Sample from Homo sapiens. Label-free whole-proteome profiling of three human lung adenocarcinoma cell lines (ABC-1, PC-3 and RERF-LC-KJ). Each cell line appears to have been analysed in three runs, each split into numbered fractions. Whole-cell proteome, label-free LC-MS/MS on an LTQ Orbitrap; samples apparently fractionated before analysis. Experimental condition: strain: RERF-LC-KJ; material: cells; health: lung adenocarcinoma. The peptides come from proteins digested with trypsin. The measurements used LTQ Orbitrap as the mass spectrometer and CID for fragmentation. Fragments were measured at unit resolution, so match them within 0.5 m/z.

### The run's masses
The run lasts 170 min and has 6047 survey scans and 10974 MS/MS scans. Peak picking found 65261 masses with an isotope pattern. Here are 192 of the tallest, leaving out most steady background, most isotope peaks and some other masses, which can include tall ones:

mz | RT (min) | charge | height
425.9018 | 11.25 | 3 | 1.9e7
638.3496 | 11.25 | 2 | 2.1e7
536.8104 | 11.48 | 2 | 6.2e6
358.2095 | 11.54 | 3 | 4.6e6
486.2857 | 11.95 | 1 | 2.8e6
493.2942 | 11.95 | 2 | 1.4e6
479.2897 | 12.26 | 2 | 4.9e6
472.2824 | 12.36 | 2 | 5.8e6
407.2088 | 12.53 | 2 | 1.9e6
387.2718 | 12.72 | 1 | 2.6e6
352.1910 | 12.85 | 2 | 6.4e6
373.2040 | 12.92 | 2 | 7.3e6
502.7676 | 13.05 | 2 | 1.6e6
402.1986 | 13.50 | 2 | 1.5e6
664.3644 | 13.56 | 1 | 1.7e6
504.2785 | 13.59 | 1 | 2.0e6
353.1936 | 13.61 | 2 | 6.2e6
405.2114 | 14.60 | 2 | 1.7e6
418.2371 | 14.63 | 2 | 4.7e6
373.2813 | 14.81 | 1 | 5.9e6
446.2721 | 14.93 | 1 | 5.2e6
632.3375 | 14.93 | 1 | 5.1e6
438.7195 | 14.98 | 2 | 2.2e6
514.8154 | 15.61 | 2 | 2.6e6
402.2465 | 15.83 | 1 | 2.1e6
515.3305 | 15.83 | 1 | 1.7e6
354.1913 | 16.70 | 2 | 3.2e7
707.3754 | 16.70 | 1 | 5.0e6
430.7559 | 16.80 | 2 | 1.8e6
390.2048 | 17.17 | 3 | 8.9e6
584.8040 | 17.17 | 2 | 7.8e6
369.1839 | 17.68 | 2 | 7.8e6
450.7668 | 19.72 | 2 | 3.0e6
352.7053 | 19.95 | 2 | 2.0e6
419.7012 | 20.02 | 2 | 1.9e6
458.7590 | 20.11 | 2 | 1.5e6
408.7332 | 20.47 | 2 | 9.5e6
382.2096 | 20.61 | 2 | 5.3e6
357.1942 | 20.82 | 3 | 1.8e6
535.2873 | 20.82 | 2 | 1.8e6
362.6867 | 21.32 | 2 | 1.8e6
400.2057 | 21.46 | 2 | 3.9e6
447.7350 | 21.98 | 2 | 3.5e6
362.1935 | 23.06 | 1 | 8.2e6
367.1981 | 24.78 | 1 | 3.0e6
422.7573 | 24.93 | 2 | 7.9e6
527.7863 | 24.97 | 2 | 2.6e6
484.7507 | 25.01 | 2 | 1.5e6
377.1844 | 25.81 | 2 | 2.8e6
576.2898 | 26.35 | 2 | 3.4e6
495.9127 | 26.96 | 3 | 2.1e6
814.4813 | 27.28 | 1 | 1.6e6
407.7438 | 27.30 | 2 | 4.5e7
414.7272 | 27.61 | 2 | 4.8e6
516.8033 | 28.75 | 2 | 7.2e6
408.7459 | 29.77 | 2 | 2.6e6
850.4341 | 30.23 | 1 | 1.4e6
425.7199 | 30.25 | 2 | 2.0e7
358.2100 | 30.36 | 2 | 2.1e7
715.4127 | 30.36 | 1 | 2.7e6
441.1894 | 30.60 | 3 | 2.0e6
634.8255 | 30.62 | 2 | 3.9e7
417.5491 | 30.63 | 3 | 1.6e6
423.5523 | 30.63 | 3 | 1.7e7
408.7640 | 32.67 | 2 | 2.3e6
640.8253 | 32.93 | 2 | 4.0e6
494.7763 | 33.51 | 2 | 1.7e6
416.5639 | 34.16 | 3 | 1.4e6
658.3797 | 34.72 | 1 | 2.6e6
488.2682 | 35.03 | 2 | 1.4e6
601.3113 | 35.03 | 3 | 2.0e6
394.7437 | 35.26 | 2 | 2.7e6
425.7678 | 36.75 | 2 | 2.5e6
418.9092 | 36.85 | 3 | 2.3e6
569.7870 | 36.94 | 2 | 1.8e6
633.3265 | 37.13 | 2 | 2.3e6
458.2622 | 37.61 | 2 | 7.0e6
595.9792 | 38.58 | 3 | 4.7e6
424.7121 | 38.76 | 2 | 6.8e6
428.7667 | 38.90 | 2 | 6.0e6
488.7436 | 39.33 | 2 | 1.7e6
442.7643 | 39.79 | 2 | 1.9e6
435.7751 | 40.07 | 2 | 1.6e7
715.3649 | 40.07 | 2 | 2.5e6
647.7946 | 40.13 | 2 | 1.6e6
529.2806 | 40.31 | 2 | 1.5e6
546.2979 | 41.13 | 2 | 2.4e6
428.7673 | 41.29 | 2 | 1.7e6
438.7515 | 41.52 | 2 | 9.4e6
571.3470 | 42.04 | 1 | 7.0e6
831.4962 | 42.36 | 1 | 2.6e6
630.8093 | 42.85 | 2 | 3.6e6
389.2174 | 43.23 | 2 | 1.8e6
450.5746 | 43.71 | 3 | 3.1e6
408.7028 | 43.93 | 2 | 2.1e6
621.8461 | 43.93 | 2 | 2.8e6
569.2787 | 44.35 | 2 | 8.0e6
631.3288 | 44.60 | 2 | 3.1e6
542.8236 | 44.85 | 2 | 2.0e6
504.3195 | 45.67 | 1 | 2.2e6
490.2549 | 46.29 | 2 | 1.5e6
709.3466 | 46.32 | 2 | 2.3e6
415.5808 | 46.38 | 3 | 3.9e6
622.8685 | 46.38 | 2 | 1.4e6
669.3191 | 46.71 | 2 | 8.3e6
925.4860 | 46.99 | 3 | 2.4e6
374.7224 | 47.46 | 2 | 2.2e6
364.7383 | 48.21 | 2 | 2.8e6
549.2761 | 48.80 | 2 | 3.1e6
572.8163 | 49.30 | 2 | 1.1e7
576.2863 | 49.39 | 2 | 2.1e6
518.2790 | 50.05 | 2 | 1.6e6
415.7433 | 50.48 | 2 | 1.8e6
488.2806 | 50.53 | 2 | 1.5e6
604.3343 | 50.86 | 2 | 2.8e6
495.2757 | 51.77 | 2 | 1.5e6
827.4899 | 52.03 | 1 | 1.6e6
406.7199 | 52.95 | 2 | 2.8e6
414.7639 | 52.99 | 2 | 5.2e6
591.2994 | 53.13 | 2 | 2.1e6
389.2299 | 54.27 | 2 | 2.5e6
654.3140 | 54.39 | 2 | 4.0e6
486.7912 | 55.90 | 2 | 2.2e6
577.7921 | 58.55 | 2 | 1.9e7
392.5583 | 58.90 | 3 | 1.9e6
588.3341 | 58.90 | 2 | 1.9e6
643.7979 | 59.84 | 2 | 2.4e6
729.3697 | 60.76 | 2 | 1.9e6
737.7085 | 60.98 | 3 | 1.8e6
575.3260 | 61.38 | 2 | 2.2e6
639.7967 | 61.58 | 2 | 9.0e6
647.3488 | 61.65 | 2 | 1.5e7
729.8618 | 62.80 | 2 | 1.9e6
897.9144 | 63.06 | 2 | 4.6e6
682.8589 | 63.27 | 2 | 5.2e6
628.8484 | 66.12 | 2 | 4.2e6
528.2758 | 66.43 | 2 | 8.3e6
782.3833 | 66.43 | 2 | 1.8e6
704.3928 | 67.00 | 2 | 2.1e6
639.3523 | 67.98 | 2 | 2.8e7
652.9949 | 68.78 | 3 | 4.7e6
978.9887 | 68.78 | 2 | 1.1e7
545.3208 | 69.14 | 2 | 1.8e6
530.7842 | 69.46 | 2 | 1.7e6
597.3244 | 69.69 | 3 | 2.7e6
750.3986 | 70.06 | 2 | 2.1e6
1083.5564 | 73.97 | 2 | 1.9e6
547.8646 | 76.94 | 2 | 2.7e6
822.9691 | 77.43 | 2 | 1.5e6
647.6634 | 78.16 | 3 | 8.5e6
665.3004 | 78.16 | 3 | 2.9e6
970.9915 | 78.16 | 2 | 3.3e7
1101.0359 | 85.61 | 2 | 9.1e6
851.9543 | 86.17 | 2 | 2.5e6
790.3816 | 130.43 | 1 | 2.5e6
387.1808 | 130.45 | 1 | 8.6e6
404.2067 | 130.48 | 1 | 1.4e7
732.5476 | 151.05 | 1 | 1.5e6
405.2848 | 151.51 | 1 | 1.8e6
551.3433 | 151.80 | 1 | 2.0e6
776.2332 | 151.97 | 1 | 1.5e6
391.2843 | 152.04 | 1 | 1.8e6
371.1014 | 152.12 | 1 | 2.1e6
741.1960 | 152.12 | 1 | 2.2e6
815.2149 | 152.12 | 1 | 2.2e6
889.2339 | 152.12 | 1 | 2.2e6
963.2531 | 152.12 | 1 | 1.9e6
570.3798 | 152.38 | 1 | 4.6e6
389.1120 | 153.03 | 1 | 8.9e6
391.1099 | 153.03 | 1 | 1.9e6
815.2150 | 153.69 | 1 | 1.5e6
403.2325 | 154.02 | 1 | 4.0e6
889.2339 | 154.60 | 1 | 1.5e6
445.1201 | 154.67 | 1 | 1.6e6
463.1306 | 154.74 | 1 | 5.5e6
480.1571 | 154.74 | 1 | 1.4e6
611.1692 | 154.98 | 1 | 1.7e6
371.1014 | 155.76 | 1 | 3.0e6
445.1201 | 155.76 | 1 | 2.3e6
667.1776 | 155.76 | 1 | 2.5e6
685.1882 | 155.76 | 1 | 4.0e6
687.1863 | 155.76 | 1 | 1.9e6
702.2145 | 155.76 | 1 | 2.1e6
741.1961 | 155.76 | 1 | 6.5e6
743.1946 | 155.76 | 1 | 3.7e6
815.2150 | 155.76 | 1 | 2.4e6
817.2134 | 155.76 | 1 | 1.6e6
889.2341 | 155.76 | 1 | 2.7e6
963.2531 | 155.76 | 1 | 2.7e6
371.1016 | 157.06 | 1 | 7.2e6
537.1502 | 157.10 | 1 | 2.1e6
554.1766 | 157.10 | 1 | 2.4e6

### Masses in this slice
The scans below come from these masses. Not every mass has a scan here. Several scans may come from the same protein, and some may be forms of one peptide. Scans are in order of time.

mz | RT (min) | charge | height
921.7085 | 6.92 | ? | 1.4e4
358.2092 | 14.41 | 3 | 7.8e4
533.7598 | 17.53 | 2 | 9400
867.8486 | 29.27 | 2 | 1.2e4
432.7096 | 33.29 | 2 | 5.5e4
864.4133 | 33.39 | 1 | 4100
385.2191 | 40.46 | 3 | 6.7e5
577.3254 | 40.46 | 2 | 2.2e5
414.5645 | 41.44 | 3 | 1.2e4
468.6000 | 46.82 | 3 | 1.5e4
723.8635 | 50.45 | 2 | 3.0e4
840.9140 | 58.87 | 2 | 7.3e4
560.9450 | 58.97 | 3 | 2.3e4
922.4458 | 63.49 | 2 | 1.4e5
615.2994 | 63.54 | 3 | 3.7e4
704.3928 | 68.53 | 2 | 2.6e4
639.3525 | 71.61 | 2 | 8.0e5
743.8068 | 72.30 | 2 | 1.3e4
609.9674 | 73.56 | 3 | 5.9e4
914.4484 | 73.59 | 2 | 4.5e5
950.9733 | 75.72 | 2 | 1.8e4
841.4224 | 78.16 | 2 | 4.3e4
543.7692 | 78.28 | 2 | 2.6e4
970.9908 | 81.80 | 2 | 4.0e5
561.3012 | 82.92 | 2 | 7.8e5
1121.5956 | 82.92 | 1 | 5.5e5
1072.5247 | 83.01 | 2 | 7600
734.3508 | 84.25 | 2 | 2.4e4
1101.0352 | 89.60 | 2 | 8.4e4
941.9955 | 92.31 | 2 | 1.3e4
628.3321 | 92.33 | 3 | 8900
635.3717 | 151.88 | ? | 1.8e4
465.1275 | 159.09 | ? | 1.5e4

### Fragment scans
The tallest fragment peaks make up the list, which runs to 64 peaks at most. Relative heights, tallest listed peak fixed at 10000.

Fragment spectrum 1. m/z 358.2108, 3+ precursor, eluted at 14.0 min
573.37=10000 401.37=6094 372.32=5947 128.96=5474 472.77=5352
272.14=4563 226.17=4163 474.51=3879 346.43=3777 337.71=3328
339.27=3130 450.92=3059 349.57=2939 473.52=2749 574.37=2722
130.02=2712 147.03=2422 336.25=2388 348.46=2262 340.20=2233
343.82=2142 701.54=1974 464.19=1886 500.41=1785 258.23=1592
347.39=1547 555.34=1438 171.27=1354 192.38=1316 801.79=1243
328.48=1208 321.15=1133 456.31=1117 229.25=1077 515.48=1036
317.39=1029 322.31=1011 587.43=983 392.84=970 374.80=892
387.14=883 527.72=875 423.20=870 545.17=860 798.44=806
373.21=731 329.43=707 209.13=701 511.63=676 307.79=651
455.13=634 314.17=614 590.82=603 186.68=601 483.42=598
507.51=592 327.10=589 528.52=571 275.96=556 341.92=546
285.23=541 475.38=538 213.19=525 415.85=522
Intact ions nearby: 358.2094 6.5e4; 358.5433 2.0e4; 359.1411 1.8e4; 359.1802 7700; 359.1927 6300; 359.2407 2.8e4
Best match: RDTTVKPGAK [0.99]
Peaks accounted for: 147.03 = y1 +K, 372.32 = y4 +PGA, 186.68 = y4 2+, 500.41 = y5 +K, 401.37 = y8 2+ +TTV, 272.14 = b2 +RD, 474.51 = b4 +TT, 573.37 = b5 +V, 701.54 = b6 +K, 798.44 = b7 +P, 464.19 = b9 2+ +GA, 258.23 = y3-NH3, 483.42 = y5-NH3, 341.92 = y7-H2O 2+, 456.31 = b4-H2O, 555.34 = b5-H2O, 475.38 = b4 M+1, 574.37 = b5 M+1

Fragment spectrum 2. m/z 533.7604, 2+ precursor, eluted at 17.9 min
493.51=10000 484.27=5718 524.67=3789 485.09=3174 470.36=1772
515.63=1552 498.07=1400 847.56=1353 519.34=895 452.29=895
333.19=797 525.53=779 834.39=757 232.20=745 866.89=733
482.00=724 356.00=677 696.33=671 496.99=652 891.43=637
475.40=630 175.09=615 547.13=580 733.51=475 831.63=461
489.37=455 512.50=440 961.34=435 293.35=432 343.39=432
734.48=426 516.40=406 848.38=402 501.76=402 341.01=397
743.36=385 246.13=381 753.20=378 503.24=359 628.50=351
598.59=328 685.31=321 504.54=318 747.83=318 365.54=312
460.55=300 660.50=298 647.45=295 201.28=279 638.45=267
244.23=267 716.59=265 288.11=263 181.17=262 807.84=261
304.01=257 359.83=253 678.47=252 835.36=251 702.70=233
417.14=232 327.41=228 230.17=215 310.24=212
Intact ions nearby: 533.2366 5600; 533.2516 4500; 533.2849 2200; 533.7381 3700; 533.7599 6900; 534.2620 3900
Best match: SSGGYEPRGR via the M+1 peak [0.99]
Peaks accounted for: 452.29 = b5, 524.67 = p-H2O 2+

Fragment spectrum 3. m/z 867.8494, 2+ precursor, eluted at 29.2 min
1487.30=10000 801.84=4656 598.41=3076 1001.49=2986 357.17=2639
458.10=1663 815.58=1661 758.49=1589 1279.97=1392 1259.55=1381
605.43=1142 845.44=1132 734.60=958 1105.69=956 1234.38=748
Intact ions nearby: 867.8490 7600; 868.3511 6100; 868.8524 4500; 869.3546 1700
Best match: LEEEEQNEEEEVDN [0.99]
Peaks accounted for: 605.43 = y5, 734.60 = y6 +E, 1105.69 = y9 +QNE, 1234.38 = y10 +E, 758.49 = b6, 1001.49 = b8 +NE, 1259.55 = b10 +EE, 845.44 = y7-H2O

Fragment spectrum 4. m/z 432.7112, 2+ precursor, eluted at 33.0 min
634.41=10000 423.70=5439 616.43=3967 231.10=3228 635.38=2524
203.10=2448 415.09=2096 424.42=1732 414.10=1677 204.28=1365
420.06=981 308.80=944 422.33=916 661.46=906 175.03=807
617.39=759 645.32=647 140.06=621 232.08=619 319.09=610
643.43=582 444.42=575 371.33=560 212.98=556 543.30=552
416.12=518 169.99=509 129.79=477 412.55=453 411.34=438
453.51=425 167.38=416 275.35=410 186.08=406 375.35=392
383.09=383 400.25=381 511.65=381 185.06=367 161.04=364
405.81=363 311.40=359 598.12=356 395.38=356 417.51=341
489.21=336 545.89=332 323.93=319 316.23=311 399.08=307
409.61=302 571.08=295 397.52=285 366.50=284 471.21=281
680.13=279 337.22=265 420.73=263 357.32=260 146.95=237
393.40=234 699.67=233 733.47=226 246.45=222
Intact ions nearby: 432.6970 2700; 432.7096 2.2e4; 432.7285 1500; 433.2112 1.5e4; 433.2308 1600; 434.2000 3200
Best match: M(+15.99)TISPDGK [0.95]
Peaks accounted for: 616.43 = y6, 308.80 = y6 2+, 661.46 = b6, 231.10 = b2-H2O, 643.43 = b6-H2O, 423.70 = p-H2O 2+, 617.39 = y6 M+1

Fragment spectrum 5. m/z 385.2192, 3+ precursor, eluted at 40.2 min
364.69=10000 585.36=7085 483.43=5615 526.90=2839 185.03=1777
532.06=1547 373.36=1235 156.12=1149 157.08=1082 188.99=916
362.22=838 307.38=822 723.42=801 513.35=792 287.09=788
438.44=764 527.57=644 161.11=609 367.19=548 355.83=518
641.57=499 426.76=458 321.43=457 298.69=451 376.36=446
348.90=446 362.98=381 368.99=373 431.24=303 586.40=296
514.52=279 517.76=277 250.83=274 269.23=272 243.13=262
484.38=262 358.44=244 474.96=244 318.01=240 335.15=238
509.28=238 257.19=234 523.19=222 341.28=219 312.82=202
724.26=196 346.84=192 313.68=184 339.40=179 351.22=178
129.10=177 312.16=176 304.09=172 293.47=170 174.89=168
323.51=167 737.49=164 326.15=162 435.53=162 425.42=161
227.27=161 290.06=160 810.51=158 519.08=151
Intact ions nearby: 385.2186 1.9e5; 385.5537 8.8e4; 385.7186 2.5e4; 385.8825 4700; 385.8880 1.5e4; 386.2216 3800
Best match: TSNKPLMIIH [0.99]
Peaks accounted for: 156.12 = y1 +H, 269.23 = y2 +I, 513.35 = y4 +MI, 257.19 = y4 2+, 723.42 = y6 +PL, 362.22 = y6 2+, 483.43 = y8 2+ +NK, 526.90 = y9 2+ +S, 188.99 = b2 +TS, 431.24 = b4 +NK, 321.43 = b6 2+ +PL, 161.11 = a2, 514.52 = y4 M+1, 724.26 = y6 M+1

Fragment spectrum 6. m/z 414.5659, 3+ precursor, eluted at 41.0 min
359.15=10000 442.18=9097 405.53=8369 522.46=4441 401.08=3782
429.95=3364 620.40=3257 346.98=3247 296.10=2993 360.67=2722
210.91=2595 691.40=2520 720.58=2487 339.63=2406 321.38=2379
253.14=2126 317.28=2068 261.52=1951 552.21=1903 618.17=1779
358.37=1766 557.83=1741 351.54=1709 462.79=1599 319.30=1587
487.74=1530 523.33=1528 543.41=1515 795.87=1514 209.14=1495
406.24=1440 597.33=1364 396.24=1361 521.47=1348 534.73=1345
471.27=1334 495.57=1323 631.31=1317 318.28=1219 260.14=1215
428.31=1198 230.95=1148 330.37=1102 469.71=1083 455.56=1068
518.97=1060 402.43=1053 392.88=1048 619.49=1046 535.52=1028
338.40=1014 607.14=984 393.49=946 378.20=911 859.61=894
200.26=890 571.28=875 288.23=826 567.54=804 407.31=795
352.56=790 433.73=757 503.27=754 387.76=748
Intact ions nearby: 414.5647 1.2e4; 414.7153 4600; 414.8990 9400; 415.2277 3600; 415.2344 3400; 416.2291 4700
Best match: GGGHVAQIYAIR [0.30]; other [0.70]
Peaks accounted for: 288.23 = y2 +IR, 359.15 = y3 +A, 522.46 = y4 +Y, 720.58 = b8, 442.18 = b9 2+ +Y, 534.73 = b11 2+ +AI, 523.33 = y4 M+1

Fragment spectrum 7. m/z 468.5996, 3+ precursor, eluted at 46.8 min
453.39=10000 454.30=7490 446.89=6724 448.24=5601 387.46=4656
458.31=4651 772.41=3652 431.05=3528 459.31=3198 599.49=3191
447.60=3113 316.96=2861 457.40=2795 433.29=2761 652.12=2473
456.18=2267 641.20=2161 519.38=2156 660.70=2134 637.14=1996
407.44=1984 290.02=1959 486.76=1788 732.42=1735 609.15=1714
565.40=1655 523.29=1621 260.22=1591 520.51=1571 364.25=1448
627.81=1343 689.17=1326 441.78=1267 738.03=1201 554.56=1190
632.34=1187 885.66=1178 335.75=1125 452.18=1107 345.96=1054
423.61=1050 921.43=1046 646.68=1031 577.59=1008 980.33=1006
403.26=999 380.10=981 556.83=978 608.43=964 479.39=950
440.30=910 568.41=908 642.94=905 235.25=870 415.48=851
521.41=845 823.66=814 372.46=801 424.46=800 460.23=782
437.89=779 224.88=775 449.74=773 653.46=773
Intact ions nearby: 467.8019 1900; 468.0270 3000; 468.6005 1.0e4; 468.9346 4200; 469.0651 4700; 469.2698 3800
Against scan 5, the neutral mass is about 250.14 Da heavier. Recurring here: scan 5's b4. Shifted by that mass, divided by the ion's charge: that scan's y2 to 519.38 (y4 here), y8 2+ to 608.43 (y10 2+ here), y9 2+ to 652.12 (y11 2+ here).
Best match: TSNKPLMIIHHL [0.98]
Peaks accounted for: 519.38 = y4, 260.22 = y4 2+, 632.34 = y5 +I, 608.43 = y10 2+, 652.12 = y11 2+ +S, 431.05 = b4, 641.20 = b6 +PL, 772.41 = b7 +M, 568.41 = b10 2+ +IIH, 637.14 = b11 2+ +H

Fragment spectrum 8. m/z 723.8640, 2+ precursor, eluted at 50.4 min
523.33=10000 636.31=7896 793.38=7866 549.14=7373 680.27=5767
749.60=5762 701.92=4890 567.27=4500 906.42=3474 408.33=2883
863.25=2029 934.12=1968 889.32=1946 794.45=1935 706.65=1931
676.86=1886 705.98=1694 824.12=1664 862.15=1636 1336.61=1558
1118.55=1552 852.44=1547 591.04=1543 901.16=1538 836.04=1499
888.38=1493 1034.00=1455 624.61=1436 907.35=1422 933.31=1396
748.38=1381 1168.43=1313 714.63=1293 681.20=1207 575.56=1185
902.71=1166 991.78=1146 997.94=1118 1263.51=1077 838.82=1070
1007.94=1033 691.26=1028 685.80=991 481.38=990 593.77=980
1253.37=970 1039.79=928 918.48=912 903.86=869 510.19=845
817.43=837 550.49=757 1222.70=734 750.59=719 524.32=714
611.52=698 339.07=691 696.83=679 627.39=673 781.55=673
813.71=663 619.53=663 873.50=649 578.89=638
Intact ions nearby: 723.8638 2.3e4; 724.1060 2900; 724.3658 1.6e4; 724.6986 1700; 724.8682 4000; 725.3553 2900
Best match: EPADTALLLDNM(+15.99)K [0.99]
Peaks accounted for: 408.33 = y3 +NM(+15.99)K, 523.33 = y4 +D, 636.31 = y5 +L, 749.60 = y6 +L, 575.56 = y10 2+, 1039.79 = b10, 619.53 = y5-NH3, 567.27 = b6-H2O, 680.27 = b7-H2O, 793.38 = b8-H2O, 524.32 = y4 M+1, 681.20 = b7-H2O M+1, 750.59 = y6 M+1, 794.45 = b8-H2O M+1

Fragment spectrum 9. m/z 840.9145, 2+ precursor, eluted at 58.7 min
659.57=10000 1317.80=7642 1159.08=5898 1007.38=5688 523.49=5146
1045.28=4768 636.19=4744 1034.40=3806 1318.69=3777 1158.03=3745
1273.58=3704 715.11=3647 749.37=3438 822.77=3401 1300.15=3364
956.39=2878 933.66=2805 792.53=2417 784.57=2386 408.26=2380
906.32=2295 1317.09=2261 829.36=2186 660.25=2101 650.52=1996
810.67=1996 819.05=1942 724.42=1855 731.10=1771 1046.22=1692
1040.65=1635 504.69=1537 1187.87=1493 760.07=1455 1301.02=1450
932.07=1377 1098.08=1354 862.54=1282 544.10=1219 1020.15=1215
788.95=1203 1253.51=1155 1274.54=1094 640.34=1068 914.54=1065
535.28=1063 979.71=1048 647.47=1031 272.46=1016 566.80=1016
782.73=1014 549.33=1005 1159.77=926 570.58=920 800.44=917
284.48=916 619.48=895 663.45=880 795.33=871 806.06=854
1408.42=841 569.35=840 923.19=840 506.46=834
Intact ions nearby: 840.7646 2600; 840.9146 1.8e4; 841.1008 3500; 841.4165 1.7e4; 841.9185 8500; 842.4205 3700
Compared with scan 8, this peptide measures about 234.10 Da heavier. Recurring here: that scan's y3, y4, y5 and y6. Shifted by that mass: scan 8's b10 to 1273.58 (b12 here).
Best match: AYEPADTALLLDNM(+15.99)K [0.99]
Peaks accounted for: 408.26 = y3 +NM(+15.99)K, 523.49 = y4 +D, 636.19 = y5 +L, 749.37 = y6 +L, 862.54 = y7 +L, 933.66 = y8 +A, 1034.40 = y9 +T, 1317.80 = y12 +PAD, 659.57 = y12 2+, 647.47 = b6, 1273.58 = b12, 914.54 = b9-H2O, 1274.54 = b12 M+1, 1318.69 = y12 M+1

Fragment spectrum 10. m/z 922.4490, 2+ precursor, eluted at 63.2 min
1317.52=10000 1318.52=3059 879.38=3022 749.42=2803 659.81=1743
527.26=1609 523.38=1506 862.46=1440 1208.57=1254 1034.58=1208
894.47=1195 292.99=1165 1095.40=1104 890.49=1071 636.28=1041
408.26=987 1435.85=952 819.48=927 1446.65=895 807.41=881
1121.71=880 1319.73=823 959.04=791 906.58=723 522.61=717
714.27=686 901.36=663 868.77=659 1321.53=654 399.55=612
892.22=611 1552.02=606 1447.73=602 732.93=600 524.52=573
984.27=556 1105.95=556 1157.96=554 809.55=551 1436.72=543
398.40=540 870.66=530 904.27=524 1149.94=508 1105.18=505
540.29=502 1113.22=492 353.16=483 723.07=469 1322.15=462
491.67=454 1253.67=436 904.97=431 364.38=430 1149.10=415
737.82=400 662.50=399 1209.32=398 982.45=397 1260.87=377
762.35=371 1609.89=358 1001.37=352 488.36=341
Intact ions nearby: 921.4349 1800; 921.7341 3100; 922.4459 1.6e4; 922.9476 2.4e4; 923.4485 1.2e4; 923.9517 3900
Compared with scan 9, the neutral mass is about 163.07 Da heavier. The peaks in common include scan 9's y3, y4, y5, y6, y7, y9, y12 and y12 2+.
Best match: YAYEPADTALLLDNM(+15.99)K [0.99]
Peaks accounted for: 408.26 = y3 +NM(+15.99)K, 523.38 = y4 +D, 636.28 = y5 +L, 749.42 = y6 +L, 862.46 = y7 +L, 1034.58 = y9 +TA, 1317.52 = y12 +PAD, 659.81 = y12 2+, 1446.65 = y13 +E, 1609.89 = y14 +Y, 527.26 = b4, 982.45 = b9, 1095.40 = b10 +L, 1208.57 = b11 +L, 1321.53 = b12 +L, 524.52 = y4 M+1, 1318.52 = y12 M+1, 1447.73 = y13 M+1

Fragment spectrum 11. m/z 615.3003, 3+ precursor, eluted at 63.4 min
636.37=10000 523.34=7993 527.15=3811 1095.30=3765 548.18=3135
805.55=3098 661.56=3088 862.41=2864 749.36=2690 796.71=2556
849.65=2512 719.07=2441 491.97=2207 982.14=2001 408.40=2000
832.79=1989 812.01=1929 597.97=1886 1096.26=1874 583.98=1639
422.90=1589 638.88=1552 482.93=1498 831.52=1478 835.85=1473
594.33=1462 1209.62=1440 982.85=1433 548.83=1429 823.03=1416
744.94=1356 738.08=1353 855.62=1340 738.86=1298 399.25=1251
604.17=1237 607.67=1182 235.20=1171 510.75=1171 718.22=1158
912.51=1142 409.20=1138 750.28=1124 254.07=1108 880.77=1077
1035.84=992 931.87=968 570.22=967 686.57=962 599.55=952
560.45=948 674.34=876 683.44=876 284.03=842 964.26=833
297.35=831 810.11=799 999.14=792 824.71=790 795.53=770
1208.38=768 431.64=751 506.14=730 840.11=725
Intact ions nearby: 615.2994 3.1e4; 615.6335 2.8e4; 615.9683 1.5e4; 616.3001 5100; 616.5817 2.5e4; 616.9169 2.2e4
Same neutral mass as scan 10, in a different charge state and at about the same time. Recurring here: that scan's b4, b10, b11, y3, y4, y5, y6 and y7.
Best match: YAYEPADTALLLDNM(+15.99)K [0.99]
Peaks accounted for: 408.40 = y3 +NM(+15.99)K, 523.34 = y4 +D, 636.37 = y5 +L, 749.36 = y6 +L, 862.41 = y7 +L, 431.64 = y7 2+, 805.55 = y14 2+, 235.20 = b2 +YA, 527.15 = b4 +YE, 810.11 = b7 +PAD, 491.97 = b9 2+ +TA, 1095.30 = b10 +L, 548.18 = b10 2+, 1208.38 = b11 +L, 661.56 = b12 2+ +L, 719.07 = b13 2+ +D, 849.65 = b15 2+ +NM(+15.99), 506.14 = y4-NH3, 750.28 = y6 M+1, 1096.26 = b10 M+1

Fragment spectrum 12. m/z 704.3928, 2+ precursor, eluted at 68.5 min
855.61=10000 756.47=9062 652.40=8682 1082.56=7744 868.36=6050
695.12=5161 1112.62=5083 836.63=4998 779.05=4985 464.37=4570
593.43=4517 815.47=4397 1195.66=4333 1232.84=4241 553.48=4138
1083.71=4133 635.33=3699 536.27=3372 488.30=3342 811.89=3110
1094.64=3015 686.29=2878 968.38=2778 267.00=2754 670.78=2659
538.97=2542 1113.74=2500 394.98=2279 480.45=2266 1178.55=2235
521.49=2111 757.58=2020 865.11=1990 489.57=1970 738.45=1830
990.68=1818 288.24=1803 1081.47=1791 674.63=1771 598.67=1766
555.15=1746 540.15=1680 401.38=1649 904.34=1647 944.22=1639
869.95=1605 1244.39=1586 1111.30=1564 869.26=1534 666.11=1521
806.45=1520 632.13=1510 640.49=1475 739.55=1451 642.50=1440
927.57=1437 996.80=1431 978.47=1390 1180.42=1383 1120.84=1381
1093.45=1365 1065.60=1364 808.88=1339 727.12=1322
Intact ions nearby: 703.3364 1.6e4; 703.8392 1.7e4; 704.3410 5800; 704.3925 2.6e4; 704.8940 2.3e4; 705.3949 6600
Best match: RAPEVVYAFTVR [0.40]; RAPEVYVAFTVR [0.35]; other [0.25]
Fragments explained for the leading candidate: 593.43 = y5, 756.47 = y6 +Y, 855.61 = y7 +V, 1083.71 = y9 +EV, 553.48 = b5, 652.40 = b6 +V, 815.47 = b7 +Y, 738.45 = y6-H2O, 1065.60 = y9-H2O, 536.27 = b5-NH3, 695.12 = p-H2O 2+, 757.58 = y6 M+1

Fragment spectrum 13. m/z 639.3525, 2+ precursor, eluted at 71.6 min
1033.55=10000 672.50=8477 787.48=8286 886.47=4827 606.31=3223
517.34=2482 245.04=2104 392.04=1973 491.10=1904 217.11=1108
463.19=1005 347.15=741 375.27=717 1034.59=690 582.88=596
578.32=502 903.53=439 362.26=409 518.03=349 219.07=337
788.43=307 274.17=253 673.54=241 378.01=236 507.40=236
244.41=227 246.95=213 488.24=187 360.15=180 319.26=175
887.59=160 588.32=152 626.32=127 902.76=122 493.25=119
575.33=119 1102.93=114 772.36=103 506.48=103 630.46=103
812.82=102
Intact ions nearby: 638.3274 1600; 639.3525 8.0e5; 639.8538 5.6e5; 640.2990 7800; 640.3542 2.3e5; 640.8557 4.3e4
Best match: IMFVDPSLTVR [0.99]
Peaks accounted for: 274.17 = y2 +VR, 375.27 = y3 +T, 672.50 = y6 +PSL, 787.48 = y7 +D, 886.47 = y8 +V, 1033.55 = y9 +F, 517.34 = y9 2+, 582.88 = y10 2+ +M, 245.04 = b2 +IM, 392.04 = b3 +F, 491.10 = b4 +V, 606.31 = b5 +D, 903.53 = b8 +PSL, 588.32 = b5-H2O, 772.36 = b7-H2O, 217.11 = a2, 463.19 = a4, 578.32 = a5, 673.54 = y6 M+1, 788.43 = y7 M+1, 887.59 = y8 M+1, 1034.59 = y9 M+1

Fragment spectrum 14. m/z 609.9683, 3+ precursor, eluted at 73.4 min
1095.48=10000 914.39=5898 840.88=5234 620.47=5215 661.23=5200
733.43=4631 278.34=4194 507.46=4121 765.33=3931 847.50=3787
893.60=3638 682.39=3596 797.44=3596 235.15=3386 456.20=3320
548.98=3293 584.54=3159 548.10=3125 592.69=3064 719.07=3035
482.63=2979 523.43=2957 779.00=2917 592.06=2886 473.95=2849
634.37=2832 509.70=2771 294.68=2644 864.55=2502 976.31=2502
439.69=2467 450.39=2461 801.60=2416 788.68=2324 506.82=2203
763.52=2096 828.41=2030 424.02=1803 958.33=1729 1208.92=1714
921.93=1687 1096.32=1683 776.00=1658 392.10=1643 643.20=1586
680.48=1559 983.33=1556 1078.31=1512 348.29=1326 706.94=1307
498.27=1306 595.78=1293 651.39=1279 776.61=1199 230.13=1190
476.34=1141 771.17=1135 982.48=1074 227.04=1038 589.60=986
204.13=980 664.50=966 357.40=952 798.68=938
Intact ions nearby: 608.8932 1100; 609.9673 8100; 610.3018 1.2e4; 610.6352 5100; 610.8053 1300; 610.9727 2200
Against scan 11, this peptide measures about 16.00 Da lighter. The peaks in common include scan 11's b2, b10, b10 2+, b12 2+ and b13 2+. Moved by the same mass, divided by the ion's charge: that scan's y3 to 392.10, y4 to 507.46, y5 to 620.47, y6 to 733.43, y7 2+ to 424.02.
Best match: YAYEPADTALLLDNMK [0.99]
Peaks accounted for: 278.34 = y2 +MK, 392.10 = y3 +N, 507.46 = y4 +D, 620.47 = y5 +L, 733.43 = y6 +L, 424.02 = y7 2+ +L, 651.39 = y12 2+, 797.44 = y14 2+ +YE, 235.15 = b2 +YA, 456.20 = b8 2+, 982.48 = b9 +A, 1095.48 = b10 +L, 548.10 = b10 2+, 661.23 = b12 2+ +LL, 719.07 = b13 2+ +D, 776.00 = b14 2+ +N, 1096.32 = b10 M+1

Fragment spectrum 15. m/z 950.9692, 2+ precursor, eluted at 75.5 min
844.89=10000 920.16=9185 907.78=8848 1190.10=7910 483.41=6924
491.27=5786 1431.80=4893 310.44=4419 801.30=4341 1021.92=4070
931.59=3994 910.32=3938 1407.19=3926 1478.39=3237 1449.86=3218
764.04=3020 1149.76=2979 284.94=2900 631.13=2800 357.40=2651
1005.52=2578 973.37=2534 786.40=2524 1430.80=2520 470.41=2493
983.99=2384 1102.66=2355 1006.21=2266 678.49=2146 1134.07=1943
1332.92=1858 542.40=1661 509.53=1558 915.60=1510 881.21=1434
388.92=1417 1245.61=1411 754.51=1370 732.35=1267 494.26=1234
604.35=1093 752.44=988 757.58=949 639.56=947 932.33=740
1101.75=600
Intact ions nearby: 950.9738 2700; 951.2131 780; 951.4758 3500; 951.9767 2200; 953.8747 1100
Best match: DQLIWTQTYEEALYK [0.99]
Peaks accounted for: 310.44 = y2 +YK, 494.26 = y4 +AL, 752.44 = y6 +EE, 915.60 = y7 +Y, 1245.61 = y10 +TQT, 1431.80 = y11 +W, 357.40 = b3 +DQL, 470.41 = b4 +I, 757.58 = b6 +WT, 1149.76 = b9 +QTY, 639.56 = b5-NH3

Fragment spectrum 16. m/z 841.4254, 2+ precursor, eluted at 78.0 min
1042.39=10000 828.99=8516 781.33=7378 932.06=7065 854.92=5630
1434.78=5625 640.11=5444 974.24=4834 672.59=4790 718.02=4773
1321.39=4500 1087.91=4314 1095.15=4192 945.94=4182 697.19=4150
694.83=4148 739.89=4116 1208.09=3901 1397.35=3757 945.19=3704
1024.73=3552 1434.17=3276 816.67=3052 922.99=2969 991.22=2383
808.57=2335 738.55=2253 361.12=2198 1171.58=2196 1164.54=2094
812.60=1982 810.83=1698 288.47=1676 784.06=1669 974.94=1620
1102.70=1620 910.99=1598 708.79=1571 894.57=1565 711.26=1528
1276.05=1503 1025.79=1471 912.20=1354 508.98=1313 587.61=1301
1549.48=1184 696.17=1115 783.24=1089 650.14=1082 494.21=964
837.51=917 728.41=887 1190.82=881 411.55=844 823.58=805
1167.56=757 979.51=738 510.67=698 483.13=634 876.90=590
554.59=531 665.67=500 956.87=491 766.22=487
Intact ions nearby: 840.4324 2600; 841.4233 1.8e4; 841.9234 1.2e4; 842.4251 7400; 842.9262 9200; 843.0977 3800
Best match: LYAYEPADTALLLDN [0.99]
Peaks accounted for: 361.12 = y3 +LDN, 945.19 = y9, 1042.39 = y10 +P, 1171.58 = y11 +E, 640.11 = b5, 922.99 = b8 +PAD, 1095.15 = b10 +TA, 1321.39 = b12 +LL, 1434.78 = b13 +L, 1549.48 = b14 +D, 483.13 = a4

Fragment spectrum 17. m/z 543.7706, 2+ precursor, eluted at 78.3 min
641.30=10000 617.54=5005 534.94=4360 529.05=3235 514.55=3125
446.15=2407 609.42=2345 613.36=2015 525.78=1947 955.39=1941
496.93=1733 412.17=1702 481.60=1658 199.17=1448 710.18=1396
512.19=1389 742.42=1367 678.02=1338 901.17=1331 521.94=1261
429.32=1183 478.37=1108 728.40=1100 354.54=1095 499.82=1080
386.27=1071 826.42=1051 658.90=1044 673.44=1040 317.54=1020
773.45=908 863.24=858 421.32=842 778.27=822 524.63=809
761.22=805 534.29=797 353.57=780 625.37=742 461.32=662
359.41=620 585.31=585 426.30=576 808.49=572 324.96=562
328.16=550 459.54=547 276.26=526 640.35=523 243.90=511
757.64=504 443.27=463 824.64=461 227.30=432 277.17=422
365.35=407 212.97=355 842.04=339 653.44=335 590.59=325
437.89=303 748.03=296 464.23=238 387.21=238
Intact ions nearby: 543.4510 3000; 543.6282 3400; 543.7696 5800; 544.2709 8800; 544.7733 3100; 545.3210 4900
Best match: FQMAYSNLL [0.99]
Peaks accounted for: 359.41 = y3 +NLL, 446.15 = y4 +S, 609.42 = y5 +Y, 276.26 = b2 +FQ, 478.37 = b4 +MA, 641.30 = b5 +Y, 728.40 = b6 +S, 955.39 = b8 +NL, 227.30 = y2-H2O, 429.32 = y4-NH3, 461.32 = b4-NH3, 534.94 = p-H2O 2+

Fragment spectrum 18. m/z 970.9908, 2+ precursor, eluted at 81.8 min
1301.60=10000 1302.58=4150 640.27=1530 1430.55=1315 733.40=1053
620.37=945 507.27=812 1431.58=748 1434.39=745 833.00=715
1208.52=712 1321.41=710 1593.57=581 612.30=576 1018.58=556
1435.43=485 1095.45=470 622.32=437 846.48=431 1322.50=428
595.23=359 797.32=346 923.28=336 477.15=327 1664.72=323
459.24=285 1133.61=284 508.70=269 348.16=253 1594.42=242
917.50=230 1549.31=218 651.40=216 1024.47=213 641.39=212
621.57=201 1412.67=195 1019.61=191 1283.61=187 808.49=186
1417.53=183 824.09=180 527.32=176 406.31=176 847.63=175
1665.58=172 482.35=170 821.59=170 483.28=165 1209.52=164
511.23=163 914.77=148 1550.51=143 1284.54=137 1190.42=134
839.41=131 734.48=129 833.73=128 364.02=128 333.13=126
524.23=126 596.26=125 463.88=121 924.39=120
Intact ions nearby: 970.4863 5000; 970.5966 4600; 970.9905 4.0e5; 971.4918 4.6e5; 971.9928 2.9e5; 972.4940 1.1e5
Compared with scan 14, the neutral mass is about 113.08 Da heavier. Recurring here: that scan's y4, y5, y6, y12 2+ and y14 2+. Shifted by that mass: that scan's b2 to 348.16 (b3 here), b9 to 1095.45 (b10 here), b10 to 1208.52 (b11 here).
Best match: LYAYEPADTALLLDNMK [0.99]
Peaks accounted for: 507.27 = y4, 620.37 = y5 +L, 733.40 = y6 +L, 846.48 = y7 +L, 917.50 = y8 +A, 459.24 = y8 2+, 1018.58 = y9 +T, 1133.61 = y10 +D, 1301.60 = y12 +PA, 651.40 = y12 2+, 1430.55 = y13 +E, 1593.57 = y14 +Y, 797.32 = y14 2+, 1664.72 = y15 +A, 833.00 = y15 2+, 348.16 = b3 +LYA, 640.27 = b5 +YE, 923.28 = b8 +PAD, 1024.47 = b9 +T, 1095.45 = b10 +A, 1208.52 = b11 +L, 622.32 = b5-H2O, 612.30 = a5, 621.57 = y5 M+1, 641.39 = b5 M+1, 734.48 = y6 M+1, 847.63 = y7 M+1, 924.39 = b8 M+1, 1019.61 = y9 M+1, 1209.52 = b11 M+1, 1302.58 = y12 M+1, 1431.58 = y13 M+1, 1594.42 = y14 M+1, 1665.58 = y15 M+1

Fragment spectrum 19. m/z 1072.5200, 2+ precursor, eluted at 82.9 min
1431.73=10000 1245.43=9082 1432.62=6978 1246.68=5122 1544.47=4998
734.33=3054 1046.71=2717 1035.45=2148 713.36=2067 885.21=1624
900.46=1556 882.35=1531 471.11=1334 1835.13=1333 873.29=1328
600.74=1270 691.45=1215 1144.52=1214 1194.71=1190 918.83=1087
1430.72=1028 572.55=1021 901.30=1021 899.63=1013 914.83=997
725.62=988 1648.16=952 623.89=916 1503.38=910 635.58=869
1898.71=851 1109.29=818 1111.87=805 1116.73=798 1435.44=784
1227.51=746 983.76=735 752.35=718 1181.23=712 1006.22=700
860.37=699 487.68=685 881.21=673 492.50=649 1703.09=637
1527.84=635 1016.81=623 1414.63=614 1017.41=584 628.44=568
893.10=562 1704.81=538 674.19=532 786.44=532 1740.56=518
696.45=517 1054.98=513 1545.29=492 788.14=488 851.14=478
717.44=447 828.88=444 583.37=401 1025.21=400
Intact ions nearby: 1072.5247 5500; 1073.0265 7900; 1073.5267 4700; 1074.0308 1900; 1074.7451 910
Against scan 15, this peptide measures about 243.10 Da heavier. The peaks in common include scan 15's y6, y10 and y11. Shifted by that mass: scan 15's b4 to 713.36 (b6 here).
Best match: WGDQLIWTQTYEEALYK [0.99]
Peaks accounted for: 752.35 = y6, 1144.52 = y9 +QTY, 1245.43 = y10 +T, 1431.73 = y11 +W, 1544.47 = y12 +I, 713.36 = b6, 899.63 = b7 +W, 1835.13 = b15, 734.33 = y6-H2O, 1227.51 = y10-H2O, 1414.63 = y11-NH3, 1527.84 = y12-NH3, 583.37 = b5-NH3, 696.45 = b6-NH3, 882.35 = b7-NH3, 1704.81 = b14-NH3, 1432.62 = y11 M+1, 1545.29 = y12 M+1

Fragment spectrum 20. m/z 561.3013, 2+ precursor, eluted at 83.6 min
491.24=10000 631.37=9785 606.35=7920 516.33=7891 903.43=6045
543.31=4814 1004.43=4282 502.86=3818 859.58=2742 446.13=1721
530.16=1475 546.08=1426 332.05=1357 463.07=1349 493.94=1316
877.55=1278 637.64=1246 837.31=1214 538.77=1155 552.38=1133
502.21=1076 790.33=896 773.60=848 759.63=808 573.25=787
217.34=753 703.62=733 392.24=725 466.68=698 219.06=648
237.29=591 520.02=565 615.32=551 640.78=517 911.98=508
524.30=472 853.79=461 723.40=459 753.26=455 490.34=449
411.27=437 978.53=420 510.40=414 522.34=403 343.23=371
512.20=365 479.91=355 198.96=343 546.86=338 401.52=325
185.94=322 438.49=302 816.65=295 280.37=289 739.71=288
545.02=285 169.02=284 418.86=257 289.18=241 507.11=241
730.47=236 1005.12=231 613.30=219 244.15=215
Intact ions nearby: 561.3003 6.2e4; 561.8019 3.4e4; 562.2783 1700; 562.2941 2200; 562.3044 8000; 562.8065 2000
Relative to scan 13, the neutral mass is about 156.10 Da lighter. Shared peaks include that scan's b3, b4, b5 and b8. Shifted by that mass: that scan's y3 to 219.06 (y2 here), y6 to 516.33 (y5 here), y7 to 631.37 (y6 here), y8 to 730.47 (y7 here), y9 to 877.55 (y8 here).
Best match: IMFVDPSLTV [0.99]
Peaks accounted for: 219.06 = y2 +TV, 332.05 = y3 +L, 516.33 = y5 +PS, 631.37 = y6 +D, 730.47 = y7 +V, 877.55 = y8 +F, 392.24 = b3 +IMF, 491.24 = b4 +V, 606.35 = b5 +D, 790.33 = b7 +PS, 903.43 = b8 +L, 1004.43 = b9 +T, 613.30 = y6-H2O, 859.58 = y8-H2O, 463.07 = a4, 552.38 = p-H2O 2+

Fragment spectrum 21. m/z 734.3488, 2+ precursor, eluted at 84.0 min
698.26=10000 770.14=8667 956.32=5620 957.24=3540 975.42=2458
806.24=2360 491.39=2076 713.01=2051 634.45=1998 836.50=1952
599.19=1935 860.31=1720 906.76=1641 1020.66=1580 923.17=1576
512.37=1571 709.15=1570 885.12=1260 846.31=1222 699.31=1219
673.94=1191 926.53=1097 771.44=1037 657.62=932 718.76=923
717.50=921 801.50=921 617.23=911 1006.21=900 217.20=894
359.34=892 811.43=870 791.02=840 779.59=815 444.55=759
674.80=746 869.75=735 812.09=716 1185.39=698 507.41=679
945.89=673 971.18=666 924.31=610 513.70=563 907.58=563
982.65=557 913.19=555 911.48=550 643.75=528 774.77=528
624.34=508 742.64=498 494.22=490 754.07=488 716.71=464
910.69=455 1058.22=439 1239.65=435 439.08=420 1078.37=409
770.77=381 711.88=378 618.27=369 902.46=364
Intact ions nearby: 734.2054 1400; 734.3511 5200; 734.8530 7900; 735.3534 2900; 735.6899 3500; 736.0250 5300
Best match: GWGDQLIWTQTY [0.40]; other [0.60]
Peaks accounted for: 512.37 = y4, 698.26 = y5 +W, 811.43 = y6 +I, 770.14 = b7, 956.32 = b8 +W, 1185.39 = b10 +TQ, 494.22 = y4-H2O, 699.31 = y5 M+1, 957.24 = b8 M+1

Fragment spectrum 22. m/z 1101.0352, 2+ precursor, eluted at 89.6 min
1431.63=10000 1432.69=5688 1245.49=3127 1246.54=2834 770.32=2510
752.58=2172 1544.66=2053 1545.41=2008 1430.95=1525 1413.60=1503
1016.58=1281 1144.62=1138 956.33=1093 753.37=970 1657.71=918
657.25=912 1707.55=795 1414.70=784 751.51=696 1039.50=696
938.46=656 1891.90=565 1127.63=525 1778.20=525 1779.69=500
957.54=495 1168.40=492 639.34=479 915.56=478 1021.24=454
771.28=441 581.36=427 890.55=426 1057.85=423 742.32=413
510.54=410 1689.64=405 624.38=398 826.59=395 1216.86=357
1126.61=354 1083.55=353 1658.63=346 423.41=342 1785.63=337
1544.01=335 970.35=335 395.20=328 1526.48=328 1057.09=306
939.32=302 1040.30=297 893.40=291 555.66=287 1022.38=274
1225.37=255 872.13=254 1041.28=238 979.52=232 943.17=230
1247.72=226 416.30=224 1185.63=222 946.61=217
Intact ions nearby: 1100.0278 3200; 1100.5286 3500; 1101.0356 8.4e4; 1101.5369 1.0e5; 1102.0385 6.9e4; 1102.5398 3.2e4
Relative to scan 19, the neutral mass is about 57.03 Da heavier. Recurring here: scan 19's y9, y10, y11 and y12. Shifted by that mass: scan 19's b6 to 770.32 (b7 here), b7 to 956.33 (b8 here), b15 to 1891.90 (b16 here).
Best match: GWGDQLIWTQTYEEALYK [0.99]
Peaks accounted for: 423.41 = y3 +LYK, 915.56 = y7, 1016.58 = y8 +T, 1144.62 = y9 +Q, 1245.49 = y10 +T, 1431.63 = y11 +W, 1544.66 = y12 +I, 1657.71 = y13 +L, 893.40 = y14 2+ +Q, 979.52 = y16 2+ +GD, 416.30 = b4, 657.25 = b6 +QL, 770.32 = b7 +I, 956.33 = b8 +W, 1185.63 = b10 +TQ, 1707.55 = b14, 1891.90 = b16 +AL, 1126.61 = y9-H2O, 1413.60 = y11-H2O, 639.34 = b6-H2O, 938.46 = b8-H2O, 1039.50 = b9-H2O, 1168.40 = b10-NH3, 1689.64 = b14-H2O, 742.32 = a7, 752.58 = y6 or b7-H2O, 771.28 = b7 M+1, 1246.54 = y10 M+1, 1432.69 = y11 M+1, 1658.63 = y13 M+1

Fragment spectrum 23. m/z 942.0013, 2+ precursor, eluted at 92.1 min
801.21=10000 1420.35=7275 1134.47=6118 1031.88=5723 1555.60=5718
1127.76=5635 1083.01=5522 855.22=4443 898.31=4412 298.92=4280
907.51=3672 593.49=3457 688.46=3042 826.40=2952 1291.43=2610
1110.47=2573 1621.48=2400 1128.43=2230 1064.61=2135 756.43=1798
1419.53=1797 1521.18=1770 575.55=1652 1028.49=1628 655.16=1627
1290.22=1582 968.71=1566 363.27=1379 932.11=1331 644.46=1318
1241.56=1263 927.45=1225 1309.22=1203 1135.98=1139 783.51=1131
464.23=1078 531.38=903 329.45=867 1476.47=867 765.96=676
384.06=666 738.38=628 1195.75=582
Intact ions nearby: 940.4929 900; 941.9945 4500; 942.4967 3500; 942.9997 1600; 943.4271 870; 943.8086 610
Best match: AEQFVLLNLVYETTDK [0.99]
Peaks accounted for: 363.27 = y3 +TDK, 464.23 = y4 +T, 593.49 = y5 +E, 756.43 = y6 +Y, 855.22 = y7 +V, 968.71 = y8 +L, 1083.01 = y9 +N, 1195.75 = y10 +L, 655.16 = y11 2+ +L, 329.45 = b3 +AEQ, 575.55 = b5 +FV, 688.46 = b6 +L, 1028.49 = b9 +LNL, 1127.76 = b10 +V, 738.38 = y6-H2O, 1064.61 = y9-H2O, 783.51 = b7-H2O

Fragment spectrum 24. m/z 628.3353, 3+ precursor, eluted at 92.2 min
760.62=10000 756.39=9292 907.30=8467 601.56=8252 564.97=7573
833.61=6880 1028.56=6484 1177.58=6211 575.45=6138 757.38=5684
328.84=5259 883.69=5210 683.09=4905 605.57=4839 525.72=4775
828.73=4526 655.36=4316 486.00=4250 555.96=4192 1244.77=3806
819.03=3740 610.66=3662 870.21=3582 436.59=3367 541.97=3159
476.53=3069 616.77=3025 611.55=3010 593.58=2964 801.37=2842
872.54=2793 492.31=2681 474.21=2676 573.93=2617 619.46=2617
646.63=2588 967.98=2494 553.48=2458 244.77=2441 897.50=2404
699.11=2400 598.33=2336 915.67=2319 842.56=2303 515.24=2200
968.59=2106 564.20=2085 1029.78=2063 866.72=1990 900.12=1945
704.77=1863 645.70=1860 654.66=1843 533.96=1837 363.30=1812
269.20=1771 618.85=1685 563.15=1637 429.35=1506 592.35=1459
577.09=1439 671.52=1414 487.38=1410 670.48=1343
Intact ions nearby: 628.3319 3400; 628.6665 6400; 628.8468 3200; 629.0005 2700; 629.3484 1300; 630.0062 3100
The same neutral mass as scan 23, in a different charge state and at about the same time. Recurring here: scan 23's b5, b9, y3, y6 and y8.
Best match: AEQFVLLNLVYETTDK [0.98]
Peaks accounted for: 363.30 = y3 +TDK, 756.39 = y6 +YET, 968.59 = y8 +LV, 541.97 = y9 2+ +N, 598.33 = y10 2+ +L, 704.77 = y12 2+ +VL, 575.45 = b5, 801.37 = b7 +LL, 915.67 = b8 +N, 1028.56 = b9 +L, 515.24 = b9 2+, 564.20 = b10 2+ +V, 670.48 = b6-H2O, 897.50 = b8-H2O or y15-H2O 2+, 757.38 = y6 M+1

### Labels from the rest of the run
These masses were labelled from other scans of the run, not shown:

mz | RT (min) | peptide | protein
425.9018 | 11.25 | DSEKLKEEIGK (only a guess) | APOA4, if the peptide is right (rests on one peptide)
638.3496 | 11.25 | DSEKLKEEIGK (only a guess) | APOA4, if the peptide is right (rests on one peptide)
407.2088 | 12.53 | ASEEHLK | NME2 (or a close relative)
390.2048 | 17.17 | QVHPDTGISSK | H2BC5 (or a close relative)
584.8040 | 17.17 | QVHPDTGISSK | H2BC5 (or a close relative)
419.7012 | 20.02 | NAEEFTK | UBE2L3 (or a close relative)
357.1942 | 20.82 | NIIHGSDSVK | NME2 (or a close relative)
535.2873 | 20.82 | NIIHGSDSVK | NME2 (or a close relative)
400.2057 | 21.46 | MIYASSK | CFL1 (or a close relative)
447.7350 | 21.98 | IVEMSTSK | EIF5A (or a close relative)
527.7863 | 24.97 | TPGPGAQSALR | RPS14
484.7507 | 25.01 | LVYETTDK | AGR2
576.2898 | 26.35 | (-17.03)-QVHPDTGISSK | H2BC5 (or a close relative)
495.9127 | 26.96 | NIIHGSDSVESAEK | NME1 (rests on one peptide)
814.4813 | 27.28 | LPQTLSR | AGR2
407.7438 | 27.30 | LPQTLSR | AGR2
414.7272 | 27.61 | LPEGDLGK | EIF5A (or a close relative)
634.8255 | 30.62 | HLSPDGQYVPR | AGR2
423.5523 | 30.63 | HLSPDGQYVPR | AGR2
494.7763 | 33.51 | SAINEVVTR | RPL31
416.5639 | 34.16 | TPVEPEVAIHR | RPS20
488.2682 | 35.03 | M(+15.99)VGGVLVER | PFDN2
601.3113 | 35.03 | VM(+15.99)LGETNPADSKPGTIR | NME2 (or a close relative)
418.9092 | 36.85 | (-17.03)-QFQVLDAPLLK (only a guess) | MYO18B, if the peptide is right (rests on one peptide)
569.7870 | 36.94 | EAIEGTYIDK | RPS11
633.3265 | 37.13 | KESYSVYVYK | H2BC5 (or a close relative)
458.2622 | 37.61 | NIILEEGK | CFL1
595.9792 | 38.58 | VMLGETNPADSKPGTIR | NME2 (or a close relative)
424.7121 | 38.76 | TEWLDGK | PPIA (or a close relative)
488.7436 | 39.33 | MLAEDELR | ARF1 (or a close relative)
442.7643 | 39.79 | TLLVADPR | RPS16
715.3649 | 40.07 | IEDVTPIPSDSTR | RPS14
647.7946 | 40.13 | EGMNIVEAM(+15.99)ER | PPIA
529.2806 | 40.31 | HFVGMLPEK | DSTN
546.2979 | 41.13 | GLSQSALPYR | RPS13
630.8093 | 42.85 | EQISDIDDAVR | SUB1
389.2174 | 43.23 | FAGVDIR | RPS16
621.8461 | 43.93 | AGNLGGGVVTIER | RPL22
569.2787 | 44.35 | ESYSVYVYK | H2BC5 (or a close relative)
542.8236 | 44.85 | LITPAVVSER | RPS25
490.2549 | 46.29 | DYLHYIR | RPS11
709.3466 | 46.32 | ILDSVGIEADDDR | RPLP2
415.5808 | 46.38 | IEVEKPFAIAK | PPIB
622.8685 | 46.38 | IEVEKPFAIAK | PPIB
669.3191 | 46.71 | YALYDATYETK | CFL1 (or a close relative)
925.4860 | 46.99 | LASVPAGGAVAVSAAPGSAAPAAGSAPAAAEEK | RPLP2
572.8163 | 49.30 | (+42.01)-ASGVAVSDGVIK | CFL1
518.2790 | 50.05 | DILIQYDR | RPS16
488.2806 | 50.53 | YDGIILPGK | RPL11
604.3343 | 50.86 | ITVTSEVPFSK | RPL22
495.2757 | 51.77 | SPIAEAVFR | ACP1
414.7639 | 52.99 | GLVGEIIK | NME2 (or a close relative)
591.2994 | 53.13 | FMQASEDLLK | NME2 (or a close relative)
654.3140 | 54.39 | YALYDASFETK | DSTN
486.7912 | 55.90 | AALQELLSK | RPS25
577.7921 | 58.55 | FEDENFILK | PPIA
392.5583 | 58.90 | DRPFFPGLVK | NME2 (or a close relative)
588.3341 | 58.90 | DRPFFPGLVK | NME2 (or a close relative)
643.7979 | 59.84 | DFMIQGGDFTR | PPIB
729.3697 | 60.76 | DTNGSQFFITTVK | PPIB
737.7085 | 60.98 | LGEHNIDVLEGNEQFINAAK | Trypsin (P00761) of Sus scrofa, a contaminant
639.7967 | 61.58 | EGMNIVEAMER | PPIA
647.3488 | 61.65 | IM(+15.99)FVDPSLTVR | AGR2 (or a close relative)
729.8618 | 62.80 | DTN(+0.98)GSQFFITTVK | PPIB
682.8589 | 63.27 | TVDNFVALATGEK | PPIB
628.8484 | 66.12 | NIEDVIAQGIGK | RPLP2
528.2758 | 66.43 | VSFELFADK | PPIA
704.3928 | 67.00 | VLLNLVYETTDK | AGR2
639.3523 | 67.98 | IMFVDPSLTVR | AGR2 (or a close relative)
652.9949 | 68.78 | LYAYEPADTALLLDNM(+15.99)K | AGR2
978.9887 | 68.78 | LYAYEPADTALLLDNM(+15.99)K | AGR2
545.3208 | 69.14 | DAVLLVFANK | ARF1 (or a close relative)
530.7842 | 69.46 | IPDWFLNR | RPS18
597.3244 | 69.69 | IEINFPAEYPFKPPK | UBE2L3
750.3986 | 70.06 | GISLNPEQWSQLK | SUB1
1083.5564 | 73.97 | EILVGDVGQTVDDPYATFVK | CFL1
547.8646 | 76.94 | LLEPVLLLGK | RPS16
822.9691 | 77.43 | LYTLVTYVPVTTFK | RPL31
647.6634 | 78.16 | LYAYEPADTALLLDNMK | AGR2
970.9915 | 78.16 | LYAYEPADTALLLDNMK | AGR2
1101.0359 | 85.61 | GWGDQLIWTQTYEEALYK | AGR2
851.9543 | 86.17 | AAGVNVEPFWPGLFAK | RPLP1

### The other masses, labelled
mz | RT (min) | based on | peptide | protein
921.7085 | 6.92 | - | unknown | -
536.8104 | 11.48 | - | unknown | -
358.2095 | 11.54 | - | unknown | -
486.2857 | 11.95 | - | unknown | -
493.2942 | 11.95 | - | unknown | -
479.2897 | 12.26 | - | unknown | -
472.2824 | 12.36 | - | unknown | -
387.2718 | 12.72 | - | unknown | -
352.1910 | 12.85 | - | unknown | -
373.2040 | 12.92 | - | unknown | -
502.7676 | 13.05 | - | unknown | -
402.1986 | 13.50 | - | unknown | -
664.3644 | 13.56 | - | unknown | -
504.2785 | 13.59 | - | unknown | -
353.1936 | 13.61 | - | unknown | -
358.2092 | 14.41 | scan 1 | RDTTVKPGAK | AGR2
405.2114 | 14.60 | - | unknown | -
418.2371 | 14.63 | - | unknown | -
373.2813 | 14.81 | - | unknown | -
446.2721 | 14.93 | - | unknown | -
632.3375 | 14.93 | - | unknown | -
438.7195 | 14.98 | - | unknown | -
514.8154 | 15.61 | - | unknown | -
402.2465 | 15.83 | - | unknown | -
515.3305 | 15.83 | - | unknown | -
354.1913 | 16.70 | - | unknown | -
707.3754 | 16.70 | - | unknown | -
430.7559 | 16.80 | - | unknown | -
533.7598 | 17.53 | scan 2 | SSGGYEPRGR via the M+1 peak | FUS
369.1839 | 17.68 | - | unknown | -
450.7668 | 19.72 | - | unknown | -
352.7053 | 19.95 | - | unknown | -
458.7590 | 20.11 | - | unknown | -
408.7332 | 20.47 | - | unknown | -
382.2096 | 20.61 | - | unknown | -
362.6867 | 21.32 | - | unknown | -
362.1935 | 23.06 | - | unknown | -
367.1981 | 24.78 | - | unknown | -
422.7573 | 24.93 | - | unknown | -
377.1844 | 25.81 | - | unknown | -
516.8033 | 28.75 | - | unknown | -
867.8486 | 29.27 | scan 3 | LEEEEQNEEEEVDN | POLE3
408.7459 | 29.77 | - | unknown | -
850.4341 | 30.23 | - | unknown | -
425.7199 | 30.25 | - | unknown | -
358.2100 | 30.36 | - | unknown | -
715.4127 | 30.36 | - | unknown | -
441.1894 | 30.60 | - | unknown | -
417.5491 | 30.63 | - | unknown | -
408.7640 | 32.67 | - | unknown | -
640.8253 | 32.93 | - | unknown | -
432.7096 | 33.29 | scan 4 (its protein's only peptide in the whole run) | M(+15.99)TISPDGK | CEACAM18 (rests on one peptide)
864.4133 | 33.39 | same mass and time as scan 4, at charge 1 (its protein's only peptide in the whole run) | M(+15.99)TISPDGK | CEACAM18 (rests on one peptide)
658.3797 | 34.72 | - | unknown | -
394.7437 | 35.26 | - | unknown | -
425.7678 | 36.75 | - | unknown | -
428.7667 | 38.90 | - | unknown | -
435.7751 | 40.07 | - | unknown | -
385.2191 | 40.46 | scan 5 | TSNKPLMIIH | AGR2
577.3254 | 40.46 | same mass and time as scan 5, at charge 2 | TSNKPLMIIH | AGR2
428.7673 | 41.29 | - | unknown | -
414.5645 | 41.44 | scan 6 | GGGHVAQIYAIR (only a guess) | RPS16, if the peptide is right
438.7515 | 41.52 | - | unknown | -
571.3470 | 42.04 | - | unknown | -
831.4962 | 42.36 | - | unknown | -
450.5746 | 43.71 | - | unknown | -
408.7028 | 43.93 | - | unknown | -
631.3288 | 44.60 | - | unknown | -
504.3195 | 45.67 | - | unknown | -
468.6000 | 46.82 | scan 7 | TSNKPLMIIHHL | AGR2
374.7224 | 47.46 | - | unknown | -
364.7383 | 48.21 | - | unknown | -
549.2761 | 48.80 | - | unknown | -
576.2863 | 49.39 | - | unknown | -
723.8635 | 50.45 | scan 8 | EPADTALLLDNM(+15.99)K | AGR2
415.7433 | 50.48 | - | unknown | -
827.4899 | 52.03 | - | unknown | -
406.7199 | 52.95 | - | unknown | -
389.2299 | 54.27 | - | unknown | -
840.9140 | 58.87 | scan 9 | AYEPADTALLLDNM(+15.99)K | AGR2
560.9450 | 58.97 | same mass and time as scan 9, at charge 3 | AYEPADTALLLDNM(+15.99)K | AGR2
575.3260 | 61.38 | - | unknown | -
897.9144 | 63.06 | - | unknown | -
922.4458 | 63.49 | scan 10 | YAYEPADTALLLDNM(+15.99)K | AGR2
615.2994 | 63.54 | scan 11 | YAYEPADTALLLDNM(+15.99)K | AGR2
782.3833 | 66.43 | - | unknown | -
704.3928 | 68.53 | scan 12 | RAPEVVYAFTVR (only a guess) | -
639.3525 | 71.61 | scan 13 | IMFVDPSLTVR | AGR2 (or a close relative)
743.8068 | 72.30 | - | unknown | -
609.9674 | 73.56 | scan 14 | YAYEPADTALLLDNMK | AGR2
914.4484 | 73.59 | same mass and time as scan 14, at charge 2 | YAYEPADTALLLDNMK | AGR2
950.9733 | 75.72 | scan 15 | DQLIWTQTYEEALYK | AGR2
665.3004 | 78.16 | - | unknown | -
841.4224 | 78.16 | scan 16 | LYAYEPADTALLLDN | AGR2
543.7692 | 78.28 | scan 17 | FQMAYSNLL | SRP14
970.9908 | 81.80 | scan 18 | LYAYEPADTALLLDNMK | AGR2
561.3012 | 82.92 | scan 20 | IMFVDPSLTV | AGR2 (or a close relative)
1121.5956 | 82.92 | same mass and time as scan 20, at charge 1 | IMFVDPSLTV | AGR2 (or a close relative)
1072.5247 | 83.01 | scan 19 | WGDQLIWTQTYEEALYK | AGR2
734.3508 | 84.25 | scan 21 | GWGDQLIWTQTY (only a guess) | AGR2, if the peptide is right
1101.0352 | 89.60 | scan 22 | GWGDQLIWTQTYEEALYK | AGR2
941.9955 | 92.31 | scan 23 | AEQFVLLNLVYETTDK | AGR2
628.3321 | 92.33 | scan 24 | AEQFVLLNLVYETTDK | AGR2
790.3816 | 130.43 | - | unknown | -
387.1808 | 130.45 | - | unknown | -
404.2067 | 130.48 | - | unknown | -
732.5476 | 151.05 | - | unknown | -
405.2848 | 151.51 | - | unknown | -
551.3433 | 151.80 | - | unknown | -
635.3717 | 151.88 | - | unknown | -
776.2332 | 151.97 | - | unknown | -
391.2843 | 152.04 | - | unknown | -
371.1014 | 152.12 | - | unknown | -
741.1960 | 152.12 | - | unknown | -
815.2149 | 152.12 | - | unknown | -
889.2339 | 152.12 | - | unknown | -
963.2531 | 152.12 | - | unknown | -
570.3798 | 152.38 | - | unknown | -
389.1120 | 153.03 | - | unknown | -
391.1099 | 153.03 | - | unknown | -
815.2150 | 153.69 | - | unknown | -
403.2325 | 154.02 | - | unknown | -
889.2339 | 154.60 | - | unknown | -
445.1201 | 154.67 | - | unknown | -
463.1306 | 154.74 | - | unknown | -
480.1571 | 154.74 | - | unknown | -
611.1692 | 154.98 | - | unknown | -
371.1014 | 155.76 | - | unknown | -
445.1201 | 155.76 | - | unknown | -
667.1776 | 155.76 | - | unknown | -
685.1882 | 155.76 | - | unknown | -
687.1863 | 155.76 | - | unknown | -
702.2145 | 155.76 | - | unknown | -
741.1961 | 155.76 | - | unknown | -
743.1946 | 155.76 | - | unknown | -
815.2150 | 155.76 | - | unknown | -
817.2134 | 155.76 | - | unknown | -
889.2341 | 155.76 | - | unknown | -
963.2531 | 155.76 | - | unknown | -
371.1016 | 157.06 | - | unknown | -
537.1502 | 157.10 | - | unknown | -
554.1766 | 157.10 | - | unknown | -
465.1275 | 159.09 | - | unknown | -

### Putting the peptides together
- Scans 1, 5, 7, 8, 9, 10, 11, 13, 14, 15, 16, 18, 19, 20, 22, 23 and 24: 14 peptides of Anterior gradient protein 2 homolog (AGR2, O95994). These scans cover residues 21-30, 47-64, 67-78, 101-116, 128-138 and 149-165 of its 175 residues. 2 of the peptides could also come from a close relative. Scan 21 may belong here too.